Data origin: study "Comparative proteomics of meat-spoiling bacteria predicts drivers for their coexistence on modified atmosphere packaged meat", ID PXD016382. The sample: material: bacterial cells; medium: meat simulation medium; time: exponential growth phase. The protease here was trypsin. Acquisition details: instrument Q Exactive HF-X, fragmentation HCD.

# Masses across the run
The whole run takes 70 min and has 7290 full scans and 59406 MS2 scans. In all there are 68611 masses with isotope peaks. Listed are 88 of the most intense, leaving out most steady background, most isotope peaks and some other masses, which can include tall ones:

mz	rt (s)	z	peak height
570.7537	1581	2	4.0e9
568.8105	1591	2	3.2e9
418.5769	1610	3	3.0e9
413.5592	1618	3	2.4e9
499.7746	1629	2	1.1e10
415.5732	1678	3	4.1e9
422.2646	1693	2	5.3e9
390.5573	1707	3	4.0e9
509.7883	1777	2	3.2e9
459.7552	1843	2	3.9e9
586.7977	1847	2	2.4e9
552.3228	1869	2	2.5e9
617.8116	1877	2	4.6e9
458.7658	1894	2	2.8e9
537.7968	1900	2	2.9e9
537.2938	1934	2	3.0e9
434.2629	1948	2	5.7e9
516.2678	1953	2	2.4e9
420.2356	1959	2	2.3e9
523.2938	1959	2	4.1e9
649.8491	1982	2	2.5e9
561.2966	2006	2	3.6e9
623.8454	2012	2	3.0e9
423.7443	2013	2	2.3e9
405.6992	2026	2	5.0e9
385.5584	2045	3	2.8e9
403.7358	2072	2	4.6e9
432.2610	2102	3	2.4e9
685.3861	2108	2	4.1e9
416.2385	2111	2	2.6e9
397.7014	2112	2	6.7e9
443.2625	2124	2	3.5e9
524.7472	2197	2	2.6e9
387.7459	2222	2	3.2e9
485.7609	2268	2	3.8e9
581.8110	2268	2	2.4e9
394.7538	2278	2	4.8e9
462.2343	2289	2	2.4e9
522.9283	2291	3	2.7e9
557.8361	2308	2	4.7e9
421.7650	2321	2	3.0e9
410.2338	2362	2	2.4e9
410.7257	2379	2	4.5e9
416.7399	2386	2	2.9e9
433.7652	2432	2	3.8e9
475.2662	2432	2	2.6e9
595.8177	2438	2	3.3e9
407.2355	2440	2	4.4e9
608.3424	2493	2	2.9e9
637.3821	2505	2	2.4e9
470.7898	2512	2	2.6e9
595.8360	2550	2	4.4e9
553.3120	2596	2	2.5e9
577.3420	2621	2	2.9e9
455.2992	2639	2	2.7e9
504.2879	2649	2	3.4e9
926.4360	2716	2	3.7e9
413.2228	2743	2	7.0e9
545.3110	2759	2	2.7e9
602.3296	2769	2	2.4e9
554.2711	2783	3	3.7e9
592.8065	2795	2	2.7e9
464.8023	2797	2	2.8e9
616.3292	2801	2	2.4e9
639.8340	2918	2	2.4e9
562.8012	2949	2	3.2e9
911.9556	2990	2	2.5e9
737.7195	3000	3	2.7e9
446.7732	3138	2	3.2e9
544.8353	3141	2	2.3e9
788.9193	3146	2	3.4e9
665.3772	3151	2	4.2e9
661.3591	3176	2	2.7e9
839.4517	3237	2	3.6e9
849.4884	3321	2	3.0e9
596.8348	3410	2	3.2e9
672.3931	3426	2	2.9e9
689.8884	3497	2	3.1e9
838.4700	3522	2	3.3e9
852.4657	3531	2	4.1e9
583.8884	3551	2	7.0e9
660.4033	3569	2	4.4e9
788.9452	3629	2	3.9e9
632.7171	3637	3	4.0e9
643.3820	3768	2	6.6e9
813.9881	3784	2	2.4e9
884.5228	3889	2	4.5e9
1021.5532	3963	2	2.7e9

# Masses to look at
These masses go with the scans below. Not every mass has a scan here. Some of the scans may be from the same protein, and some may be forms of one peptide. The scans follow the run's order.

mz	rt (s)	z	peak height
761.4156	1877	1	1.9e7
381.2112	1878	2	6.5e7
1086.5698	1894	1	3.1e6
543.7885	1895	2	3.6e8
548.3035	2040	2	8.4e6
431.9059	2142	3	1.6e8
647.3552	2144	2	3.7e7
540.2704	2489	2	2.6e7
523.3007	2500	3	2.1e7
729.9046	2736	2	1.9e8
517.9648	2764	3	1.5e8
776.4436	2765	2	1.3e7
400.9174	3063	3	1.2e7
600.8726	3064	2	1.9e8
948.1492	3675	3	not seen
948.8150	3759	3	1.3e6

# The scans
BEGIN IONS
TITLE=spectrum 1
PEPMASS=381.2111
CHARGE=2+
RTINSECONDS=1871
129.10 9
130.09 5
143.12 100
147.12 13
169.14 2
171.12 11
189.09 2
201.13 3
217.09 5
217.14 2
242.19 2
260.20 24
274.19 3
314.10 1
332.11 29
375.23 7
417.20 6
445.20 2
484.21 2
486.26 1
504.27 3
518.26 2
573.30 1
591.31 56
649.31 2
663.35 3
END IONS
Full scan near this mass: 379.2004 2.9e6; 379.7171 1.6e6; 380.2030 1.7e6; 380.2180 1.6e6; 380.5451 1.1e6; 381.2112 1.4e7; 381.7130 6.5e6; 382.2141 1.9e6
Peaks accounted for: 129.10 -> y1-H2O; 130.09 -> y1-NH3; 143.12 -> a2; 147.12 -> y1; 171.12 -> b2; 189.09 -> int SE-CO; 201.13 -> int IS; 217.09 -> int SE; 242.19 -> y2-H2O; 260.20 -> y2; 314.10 -> int SED-H2O; 332.11 -> int SED; 375.23 -> y3; 445.20 -> int ISED; 484.21 -> b5-H2O; 486.26 -> y4-H2O; 504.27 -> y4; 573.30 -> y5-H2O; 591.31 -> y5
Candidate: GISEDIK (95%)
Source protein: DNA-binding response regulator (BTBSAS_60094, A0A1D2KG87)

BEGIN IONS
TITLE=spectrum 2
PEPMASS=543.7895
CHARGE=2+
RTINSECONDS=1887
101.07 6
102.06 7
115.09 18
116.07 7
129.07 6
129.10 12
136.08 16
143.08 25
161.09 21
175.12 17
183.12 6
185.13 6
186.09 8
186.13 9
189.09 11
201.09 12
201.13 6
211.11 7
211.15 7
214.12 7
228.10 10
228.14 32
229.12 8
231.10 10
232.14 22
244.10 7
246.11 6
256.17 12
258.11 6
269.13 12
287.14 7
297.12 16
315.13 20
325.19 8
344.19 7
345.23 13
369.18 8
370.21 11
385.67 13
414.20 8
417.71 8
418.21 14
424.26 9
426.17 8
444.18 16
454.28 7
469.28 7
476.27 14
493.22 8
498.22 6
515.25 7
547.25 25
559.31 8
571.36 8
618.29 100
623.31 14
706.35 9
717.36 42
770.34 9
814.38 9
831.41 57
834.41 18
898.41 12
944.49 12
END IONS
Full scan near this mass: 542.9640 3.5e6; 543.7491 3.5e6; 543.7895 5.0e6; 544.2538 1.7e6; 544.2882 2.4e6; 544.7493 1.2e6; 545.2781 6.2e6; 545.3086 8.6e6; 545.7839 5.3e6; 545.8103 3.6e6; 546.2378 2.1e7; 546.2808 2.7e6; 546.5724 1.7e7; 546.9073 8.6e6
Peaks accounted for: 102.06 -> immonium E; 115.09 -> a2; 143.08 -> b2; 175.12 -> y1; 185.13 -> int AL; 186.13 -> int NV-CO; 201.09 -> int AE; 214.12 -> int NV; 228.14 -> int LN; 244.10 -> int EN; 256.17 -> b3; 287.14 -> y2-NH3; 297.12 -> int AEN-H2O; 315.13 -> int AEN; 370.21 -> b4; 414.20 -> int NVAE; 418.21 -> y3; 444.18 -> int AENE; 469.28 -> b5; 547.25 -> y4; 618.29 -> y5; 717.36 -> y6; 814.38 -> y7-NH3; 831.41 -> y7; 944.49 -> y8
Candidate: AALNVAENER (99%)
Source protein: Nitroreductase domain-containing protein (CNY62_03280, A0A1D2LPN2)
Likely interfering peptide: TSGAM(ox)MM(ox)LGR, 2+, precursor 543.75. Ions: 189.09 -> b2; 232.14 -> y2; 246.11 -> b3; 345.23 -> y3; 623.31 -> y5; 770.34 -> y6; 898.41 -> y8

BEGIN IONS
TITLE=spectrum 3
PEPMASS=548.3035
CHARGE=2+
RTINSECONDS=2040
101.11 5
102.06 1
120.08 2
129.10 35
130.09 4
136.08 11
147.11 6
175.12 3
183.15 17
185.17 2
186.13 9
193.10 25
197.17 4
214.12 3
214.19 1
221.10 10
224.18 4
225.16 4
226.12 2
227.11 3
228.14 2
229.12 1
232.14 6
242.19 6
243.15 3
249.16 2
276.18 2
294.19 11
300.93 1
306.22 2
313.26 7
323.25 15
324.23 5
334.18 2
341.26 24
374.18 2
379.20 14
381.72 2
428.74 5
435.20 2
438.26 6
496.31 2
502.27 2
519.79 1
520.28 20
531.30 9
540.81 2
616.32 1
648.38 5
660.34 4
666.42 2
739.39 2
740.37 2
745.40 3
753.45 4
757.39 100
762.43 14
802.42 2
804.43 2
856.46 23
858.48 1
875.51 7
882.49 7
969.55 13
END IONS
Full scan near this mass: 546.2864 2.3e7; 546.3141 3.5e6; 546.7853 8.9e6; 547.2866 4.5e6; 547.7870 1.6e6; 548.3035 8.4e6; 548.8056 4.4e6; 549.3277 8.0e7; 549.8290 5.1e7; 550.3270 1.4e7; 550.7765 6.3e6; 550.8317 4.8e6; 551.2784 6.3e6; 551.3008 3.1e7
Peaks accounted for: 101.11 -> immonium K; 102.06 -> immonium E; 120.08 -> immonium F; 129.10 -> y1-H2O; 130.09 -> y1-NH3; 136.08 -> immonium Y; 147.11 -> y1; 193.10 -> a2; 221.10 -> b2; 276.18 -> y2-H2O; 294.19 -> y2; 334.18 -> b3; 374.18 -> int PEF; 381.72 -> y6^2; 438.26 -> y7^2; 502.27 -> y4-H2O; 519.79 -> y8^2; 520.28 -> y4; 648.38 -> y5; 745.40 -> y6-NH3; 762.43 -> y6; 802.42 -> b7; 858.48 -> y7-NH3; 875.51 -> y7
Candidate: GYINKPEFK (99%)
Source protein: Nitroreductase domain-containing protein (CNY62_03280, A0A1D2LPN2)

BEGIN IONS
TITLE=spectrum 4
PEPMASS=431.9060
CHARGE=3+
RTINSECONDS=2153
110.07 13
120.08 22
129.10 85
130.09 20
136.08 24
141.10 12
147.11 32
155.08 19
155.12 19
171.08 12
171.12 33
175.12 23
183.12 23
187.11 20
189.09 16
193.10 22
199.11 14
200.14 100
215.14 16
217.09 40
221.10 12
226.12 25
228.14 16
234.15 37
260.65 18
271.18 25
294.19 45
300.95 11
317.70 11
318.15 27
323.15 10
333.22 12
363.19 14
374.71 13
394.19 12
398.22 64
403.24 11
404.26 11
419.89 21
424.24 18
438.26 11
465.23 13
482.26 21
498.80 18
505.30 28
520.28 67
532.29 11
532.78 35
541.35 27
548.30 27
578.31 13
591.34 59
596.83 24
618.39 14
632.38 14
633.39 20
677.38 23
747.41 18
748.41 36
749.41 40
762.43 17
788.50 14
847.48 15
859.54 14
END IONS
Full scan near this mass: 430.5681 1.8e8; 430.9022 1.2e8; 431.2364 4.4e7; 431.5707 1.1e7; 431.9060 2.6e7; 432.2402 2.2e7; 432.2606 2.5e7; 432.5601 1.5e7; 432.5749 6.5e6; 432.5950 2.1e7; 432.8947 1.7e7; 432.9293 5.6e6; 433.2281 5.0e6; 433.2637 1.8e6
Against scan 3, the neutral mass is about 198.10 Da heavier. Shared peaks include scan 3's y1, y2, y4, y6 and y7^2. Moved by the same mass: that scan's b3 to 532.29 (b5 here).
Peaks accounted for: 120.08 -> immonium F; 129.10 -> y1-H2O; 130.09 -> y1-NH3; 136.08 -> immonium Y; 147.11 -> y1; 171.12 -> a2; 199.11 -> b2; 228.14 -> a3; 260.65 -> y4^2; 294.19 -> y2; 318.15 -> int PGY; 398.22 -> y10^3; 438.26 -> y7^2; 520.28 -> y4; 532.29 -> b5; 548.30 -> y9^2; 596.83 -> y10^2; 762.43 -> y6
Candidate: TPGYINKPEFK (99%)
Source protein: Nitroreductase domain-containing protein (CNY62_03280, A0A1D2LPN2)
Likely interfering peptide: LGGAHAAVITAVSK, 3+, precursor 432.26. Ions: 234.15 -> y2; 333.22 -> y3; 404.26 -> y4; 505.30 -> y5; 578.31 -> b7; 618.39 -> y6; 677.38 -> b8; 788.50 -> y8; 859.54 -> y9

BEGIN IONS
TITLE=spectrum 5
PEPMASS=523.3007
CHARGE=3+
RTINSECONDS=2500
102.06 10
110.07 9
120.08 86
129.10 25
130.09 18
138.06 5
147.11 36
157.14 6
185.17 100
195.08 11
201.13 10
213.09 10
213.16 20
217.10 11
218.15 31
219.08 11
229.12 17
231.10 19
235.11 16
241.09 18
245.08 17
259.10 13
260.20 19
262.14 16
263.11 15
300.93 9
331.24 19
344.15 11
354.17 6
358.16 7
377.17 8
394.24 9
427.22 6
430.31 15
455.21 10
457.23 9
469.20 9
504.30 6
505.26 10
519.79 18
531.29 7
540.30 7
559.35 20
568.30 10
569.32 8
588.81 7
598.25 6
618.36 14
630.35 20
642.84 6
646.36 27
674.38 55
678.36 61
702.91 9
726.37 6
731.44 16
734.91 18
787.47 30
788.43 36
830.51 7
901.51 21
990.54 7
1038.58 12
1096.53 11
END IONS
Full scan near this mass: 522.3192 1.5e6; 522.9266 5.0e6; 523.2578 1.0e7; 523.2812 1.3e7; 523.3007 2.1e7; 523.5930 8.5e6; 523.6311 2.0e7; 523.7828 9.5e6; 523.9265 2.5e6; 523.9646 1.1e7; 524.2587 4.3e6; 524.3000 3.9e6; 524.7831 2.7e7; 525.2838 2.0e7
Peaks accounted for: 102.06 -> immonium E; 110.07 -> immonium H; 129.10 -> y1-H2O; 130.09 -> y1-NH3; 147.11 -> y1; 185.17 -> a2; 213.16 -> b2; 260.20 -> y2; 455.21 -> int AM(ox)VH; 519.79 -> y10^2; 569.32 -> y11^2; 630.35 -> y6; 642.84 -> y12^2; 646.36 -> y13-CH4SO^2; 678.36 -> y13^2; 702.91 -> y14-CH4SO^2; 734.91 -> y14^2; 788.43 -> y8; 901.51 -> y9; 1038.58 -> y10
Candidate: VIAM(ox)VHLGTPSGEIK (90%)
Source protein: Nitroreductase domain-containing protein (CNY62_03280, A0A1D2LPN2)
Likely interfering peptide: EELDEVIAK, 2+, precursor 523.28. Ions: 218.15 -> y2; 259.10 -> b2; 331.24 -> y3; 430.31 -> y4; 559.35 -> y5; 674.38 -> y6; 787.47 -> y7

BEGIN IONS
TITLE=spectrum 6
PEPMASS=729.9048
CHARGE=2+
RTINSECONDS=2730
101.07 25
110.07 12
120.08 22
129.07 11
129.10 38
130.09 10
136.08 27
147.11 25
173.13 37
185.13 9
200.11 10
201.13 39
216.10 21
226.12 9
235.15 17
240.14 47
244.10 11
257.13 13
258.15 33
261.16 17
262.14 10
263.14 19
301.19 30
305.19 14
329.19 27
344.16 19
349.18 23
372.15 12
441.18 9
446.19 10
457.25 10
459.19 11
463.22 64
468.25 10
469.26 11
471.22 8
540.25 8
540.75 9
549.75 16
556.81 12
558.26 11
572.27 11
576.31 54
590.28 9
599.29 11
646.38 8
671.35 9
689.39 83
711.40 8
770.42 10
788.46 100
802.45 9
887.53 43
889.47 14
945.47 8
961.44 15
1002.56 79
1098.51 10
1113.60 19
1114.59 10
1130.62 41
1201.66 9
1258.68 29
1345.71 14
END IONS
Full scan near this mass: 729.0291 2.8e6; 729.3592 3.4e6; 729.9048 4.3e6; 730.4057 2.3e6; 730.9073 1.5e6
Peaks accounted for: 101.07 -> immonium Q; 129.07 -> int GA; 129.10 -> y1-H2O; 130.09 -> y1-NH3; 147.11 -> y1; 173.13 -> a2; 200.11 -> int AQ; 201.13 -> b2; 216.10 -> int SGA; 240.14 -> b3-H2O; 244.10 -> int QD; 257.13 -> int GAQ; 258.15 -> b3; 262.14 -> y2; 301.19 -> a4; 329.19 -> b4; 344.16 -> int SGAQ; 349.18 -> y3; 446.19 -> y4-NH3; 457.25 -> b5; 463.22 -> y4; 556.81 -> y10-H2O^2; 572.27 -> b6; 576.31 -> y5; 671.35 -> b7; 689.39 -> y6; 770.42 -> b8; 788.46 -> y7; 887.53 -> y8; 1002.56 -> y9; 1113.60 -> y10-NH3; 1130.62 -> y10; 1201.66 -> y11; 1258.68 -> y12; 1345.71 -> y13
Candidate: LSGAQDVVLLNSDK (99%)
Source protein: DNA-binding response regulator (BTBSAS_60094, A0A1D2KG87)

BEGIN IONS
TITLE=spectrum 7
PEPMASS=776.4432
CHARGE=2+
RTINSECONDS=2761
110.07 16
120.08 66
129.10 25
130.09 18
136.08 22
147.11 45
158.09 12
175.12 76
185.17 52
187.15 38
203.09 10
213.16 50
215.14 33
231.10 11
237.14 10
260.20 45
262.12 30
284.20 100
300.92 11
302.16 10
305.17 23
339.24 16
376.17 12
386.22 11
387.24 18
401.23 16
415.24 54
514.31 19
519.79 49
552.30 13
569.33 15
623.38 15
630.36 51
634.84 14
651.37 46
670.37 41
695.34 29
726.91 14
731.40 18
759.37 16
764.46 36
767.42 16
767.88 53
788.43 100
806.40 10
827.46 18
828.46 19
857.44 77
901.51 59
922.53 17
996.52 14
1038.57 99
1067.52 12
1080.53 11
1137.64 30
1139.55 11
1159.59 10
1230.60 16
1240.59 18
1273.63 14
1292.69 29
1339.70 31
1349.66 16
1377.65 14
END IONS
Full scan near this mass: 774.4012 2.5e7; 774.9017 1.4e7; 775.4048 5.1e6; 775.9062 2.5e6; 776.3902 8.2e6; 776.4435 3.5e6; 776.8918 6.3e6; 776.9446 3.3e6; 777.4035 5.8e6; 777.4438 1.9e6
Compared with scan 5, this peptide measures about 16.01 Da lighter. Recurring here: that scan's y1, y2, y6, y8, y9, y10, y10^2 and y11^2. Moved by the same mass, divided by the ion's charge: scan 5's y12^2 to 634.84, y13^2 to 670.37, y14^2 to 726.91.
Peaks accounted for: 110.07 -> immonium H; 129.10 -> y1-H2O; 130.09 -> y1-NH3; 147.11 -> y1; 185.17 -> a2; 203.09 -> int AM; 213.16 -> b2; 237.14 -> int VH; 260.20 -> y2; 284.20 -> b3; 302.16 -> int AMV; 415.24 -> b4; 514.31 -> b5; 519.79 -> y10^2; 569.33 -> y11^2; 623.38 -> a6; 630.36 -> y6; 634.84 -> y12^2; 651.37 -> b6; 670.37 -> y13^2; 726.91 -> y14^2; 731.40 -> y7; 764.46 -> b7; 788.43 -> y8; 901.51 -> y9; 922.53 -> b9; 1038.57 -> y10; 1137.64 -> y11; 1292.69 -> b13
Candidate: VIAMVHLGTPSGEIK (99%)
Source protein: Nitroreductase domain-containing protein (CNY62_03280, A0A1D2LPN2)

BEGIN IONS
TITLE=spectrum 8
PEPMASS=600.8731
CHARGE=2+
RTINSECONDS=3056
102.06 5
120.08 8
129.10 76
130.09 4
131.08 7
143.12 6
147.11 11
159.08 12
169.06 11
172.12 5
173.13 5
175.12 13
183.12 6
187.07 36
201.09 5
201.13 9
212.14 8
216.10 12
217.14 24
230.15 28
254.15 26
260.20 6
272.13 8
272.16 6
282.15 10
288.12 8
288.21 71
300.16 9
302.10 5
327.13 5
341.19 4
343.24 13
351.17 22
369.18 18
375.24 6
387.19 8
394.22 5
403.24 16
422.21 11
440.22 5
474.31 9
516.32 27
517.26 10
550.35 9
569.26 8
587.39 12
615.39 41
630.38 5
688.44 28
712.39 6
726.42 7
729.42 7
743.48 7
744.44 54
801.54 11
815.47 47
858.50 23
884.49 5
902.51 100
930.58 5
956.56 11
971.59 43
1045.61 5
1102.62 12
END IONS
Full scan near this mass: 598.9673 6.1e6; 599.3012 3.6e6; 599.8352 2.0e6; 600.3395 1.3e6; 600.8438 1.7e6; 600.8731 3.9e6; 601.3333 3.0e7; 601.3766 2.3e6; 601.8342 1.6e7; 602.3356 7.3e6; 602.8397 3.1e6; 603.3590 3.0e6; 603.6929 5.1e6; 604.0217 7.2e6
Peaks accounted for: 102.06 -> immonium E; 129.10 -> y1-H2O; 130.09 -> y1-NH3; 147.11 -> y1; 212.14 -> b2-H2O; 230.15 -> b2; 260.20 -> y2; 343.24 -> b3; 550.35 -> y9^2; 743.48 -> y6; 858.50 -> y7; 971.59 -> y8
Candidate: TKIDLEQLIK (90%)
Source protein: Nitroreductase domain-containing protein (CNY62_03280, A0A1D2LPN2)
Likely interfering peptide: VGDELTLVVTR, 2+, precursor 601.35. Ions: 175.12 -> y1; 272.13 -> b3; 375.24 -> y3; 474.31 -> y4; 587.39 -> y5; 688.44 -> y6; 930.58 -> y8; 1102.62 -> y10

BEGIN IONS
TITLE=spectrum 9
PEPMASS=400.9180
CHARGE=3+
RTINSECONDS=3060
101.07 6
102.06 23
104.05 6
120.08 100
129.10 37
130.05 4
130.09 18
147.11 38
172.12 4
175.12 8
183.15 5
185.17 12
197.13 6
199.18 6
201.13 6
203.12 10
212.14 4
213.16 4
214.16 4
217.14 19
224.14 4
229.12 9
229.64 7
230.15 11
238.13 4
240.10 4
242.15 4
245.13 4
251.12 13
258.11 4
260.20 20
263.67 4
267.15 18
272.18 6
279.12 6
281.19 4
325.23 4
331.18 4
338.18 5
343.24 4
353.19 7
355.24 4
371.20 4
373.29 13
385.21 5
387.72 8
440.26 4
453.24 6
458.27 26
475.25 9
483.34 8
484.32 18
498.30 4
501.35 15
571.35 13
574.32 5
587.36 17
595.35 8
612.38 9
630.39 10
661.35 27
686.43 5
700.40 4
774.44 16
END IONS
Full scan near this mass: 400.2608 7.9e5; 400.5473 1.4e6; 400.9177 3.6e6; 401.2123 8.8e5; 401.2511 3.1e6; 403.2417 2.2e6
Same neutral mass as scan 8, in a different charge state and at about the same time. Recurring here: that scan's b2, b3, y1 and y2.
Peaks accounted for: 101.07 -> immonium Q; 102.06 -> immonium E; 129.10 -> y1-H2O; 130.09 -> y1-NH3; 147.11 -> y1; 212.14 -> b2-H2O; 229.64 -> b4^2; 230.15 -> b2; 260.20 -> y2; 325.23 -> b3-H2O; 343.24 -> b3; 353.19 -> int LEQ-H2O; 355.24 -> int QLI; 371.20 -> int LEQ; 373.29 -> y3; 440.26 -> b4-H2O; 458.27 -> b4; 483.34 -> y4-H2O; 484.32 -> y4-NH3; 501.35 -> y4; 571.35 -> b5; 612.38 -> y5-H2O; 630.39 -> y5; 700.40 -> b6
Candidate: TKIDLEQLIK (99%)
Source protein: Nitroreductase domain-containing protein (CNY62_03280, A0A1D2LPN2)

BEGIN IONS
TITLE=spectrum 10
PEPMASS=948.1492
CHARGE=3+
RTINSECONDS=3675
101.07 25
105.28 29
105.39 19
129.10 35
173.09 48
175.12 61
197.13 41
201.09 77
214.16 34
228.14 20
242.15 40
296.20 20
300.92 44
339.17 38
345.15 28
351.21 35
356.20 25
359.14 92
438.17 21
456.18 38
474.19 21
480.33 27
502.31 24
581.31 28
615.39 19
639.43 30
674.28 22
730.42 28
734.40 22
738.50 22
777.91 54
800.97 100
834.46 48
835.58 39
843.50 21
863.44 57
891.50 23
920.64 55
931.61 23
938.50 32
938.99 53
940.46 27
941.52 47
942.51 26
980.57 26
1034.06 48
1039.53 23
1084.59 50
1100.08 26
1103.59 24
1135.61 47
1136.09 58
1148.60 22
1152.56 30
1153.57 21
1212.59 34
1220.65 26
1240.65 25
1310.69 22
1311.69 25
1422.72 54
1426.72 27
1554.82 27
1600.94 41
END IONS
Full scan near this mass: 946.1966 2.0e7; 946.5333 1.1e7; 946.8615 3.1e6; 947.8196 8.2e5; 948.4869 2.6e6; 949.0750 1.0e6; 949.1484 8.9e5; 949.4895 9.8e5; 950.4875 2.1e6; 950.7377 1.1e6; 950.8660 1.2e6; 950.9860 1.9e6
Peaks accounted for: 101.07 -> immonium Q; 173.09 -> a2; 175.12 -> y1; 201.09 -> b2; 345.15 -> int TDQ; 474.19 -> int ETDQ; 502.31 -> y4; 615.39 -> y5; 674.28 -> b6; 730.42 -> y6; 734.40 -> y13^2; 777.91 -> y14^2; 834.46 -> y15^2; 843.50 -> y7; 941.52 -> y17^2; 980.57 -> y8; 1034.06 -> y19^2; 1084.59 -> y20^2; 1554.82 -> y14
Candidate: AETDQETGQTIISGMGELHLDIIVDR with an M+1 precursor (90%)
Source protein: Elongation factor G (fusA, A0A1D2JVD7)

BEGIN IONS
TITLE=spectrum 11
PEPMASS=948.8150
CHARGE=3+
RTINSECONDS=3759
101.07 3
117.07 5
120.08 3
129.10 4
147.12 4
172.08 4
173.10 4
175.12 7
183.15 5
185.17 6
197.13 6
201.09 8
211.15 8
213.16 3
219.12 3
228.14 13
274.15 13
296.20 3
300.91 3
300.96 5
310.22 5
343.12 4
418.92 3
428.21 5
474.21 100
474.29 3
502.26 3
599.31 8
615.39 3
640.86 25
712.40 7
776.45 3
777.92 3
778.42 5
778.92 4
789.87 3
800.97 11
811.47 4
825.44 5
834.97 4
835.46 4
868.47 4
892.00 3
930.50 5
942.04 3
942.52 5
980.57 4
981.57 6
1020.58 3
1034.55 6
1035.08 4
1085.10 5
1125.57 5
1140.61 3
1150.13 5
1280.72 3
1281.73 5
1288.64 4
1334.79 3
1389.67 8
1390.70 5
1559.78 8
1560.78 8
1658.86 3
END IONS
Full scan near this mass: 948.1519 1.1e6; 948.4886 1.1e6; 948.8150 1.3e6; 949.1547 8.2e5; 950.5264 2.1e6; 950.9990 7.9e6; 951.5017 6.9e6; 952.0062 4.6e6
Peaks accounted for: 101.07 -> immonium Q; 173.10 -> a2; 175.12 -> y1; 201.09 -> b2; 274.15 -> a3; 615.39 -> y5; 777.92 -> y14^2; 778.42 -> y14^2 M+1; 980.57 -> y8; 981.57 -> y8 M+1; 1034.55 -> y19^2; 1140.61 -> y21-H2O^2
Candidate: AETDQETGETIIAGM(ox)GELHLDIIVDR with an M+2 precursor (60%)
Source protein: Elongation factor G (fusA, A0AAW9K0V5, Carnobacterium maltaromaticum), if the peptide is right

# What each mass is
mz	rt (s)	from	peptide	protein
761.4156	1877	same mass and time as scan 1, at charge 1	GISEDIK	DNA-binding response regulator (A0A1D2KG87)
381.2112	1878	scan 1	GISEDIK	DNA-binding response regulator (A0A1D2KG87)
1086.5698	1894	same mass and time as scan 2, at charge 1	AALNVAENER	Nitroreductase domain-containing protein (A0A1D2LPN2)
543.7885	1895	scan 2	AALNVAENER	Nitroreductase domain-containing protein (A0A1D2LPN2)
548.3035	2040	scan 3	GYINKPEFK	Nitroreductase domain-containing protein (A0A1D2LPN2)
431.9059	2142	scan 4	TPGYINKPEFK	Nitroreductase domain-containing protein (A0A1D2LPN2)
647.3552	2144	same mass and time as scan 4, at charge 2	TPGYINKPEFK	Nitroreductase domain-containing protein (A0A1D2LPN2)
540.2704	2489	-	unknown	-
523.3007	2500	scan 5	VIAM(ox)VHLGTPSGEIK	Nitroreductase domain-containing protein (A0A1D2LPN2)
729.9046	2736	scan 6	LSGAQDVVLLNSDK	DNA-binding response regulator (A0A1D2KG87)
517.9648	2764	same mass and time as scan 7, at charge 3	VIAMVHLGTPSGEIK	Nitroreductase domain-containing protein (A0A1D2LPN2)
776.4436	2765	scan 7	VIAMVHLGTPSGEIK	Nitroreductase domain-containing protein (A0A1D2LPN2)
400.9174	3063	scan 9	TKIDLEQLIK	Nitroreductase domain-containing protein (A0A1D2LPN2)
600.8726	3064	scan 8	TKIDLEQLIK	Nitroreductase domain-containing protein (A0A1D2LPN2)
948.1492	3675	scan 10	AETDQETGQTIISGMGELHLDIIVDR with an M+1 precursor	fusA
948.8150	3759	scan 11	AETDQETGETIIAGM(ox)GELHLDIIVDR with an M+2 precursor (uncertain)	fusA, if the peptide is right

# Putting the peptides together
- Scans 1 and 6: 2 peptides of DNA-binding response regulator (BTBSAS_60094, A0A1D2KG87). These scans cover residues 42-62 of its 207 residues.
- Scans 2, 3, 4, 5, 7, 8 and 9: 5 peptides of Nitroreductase domain-containing protein (CNY62_03280, A0A1D2LPN2). These scans cover residues 2-11 and 126-161 of its 178 residues.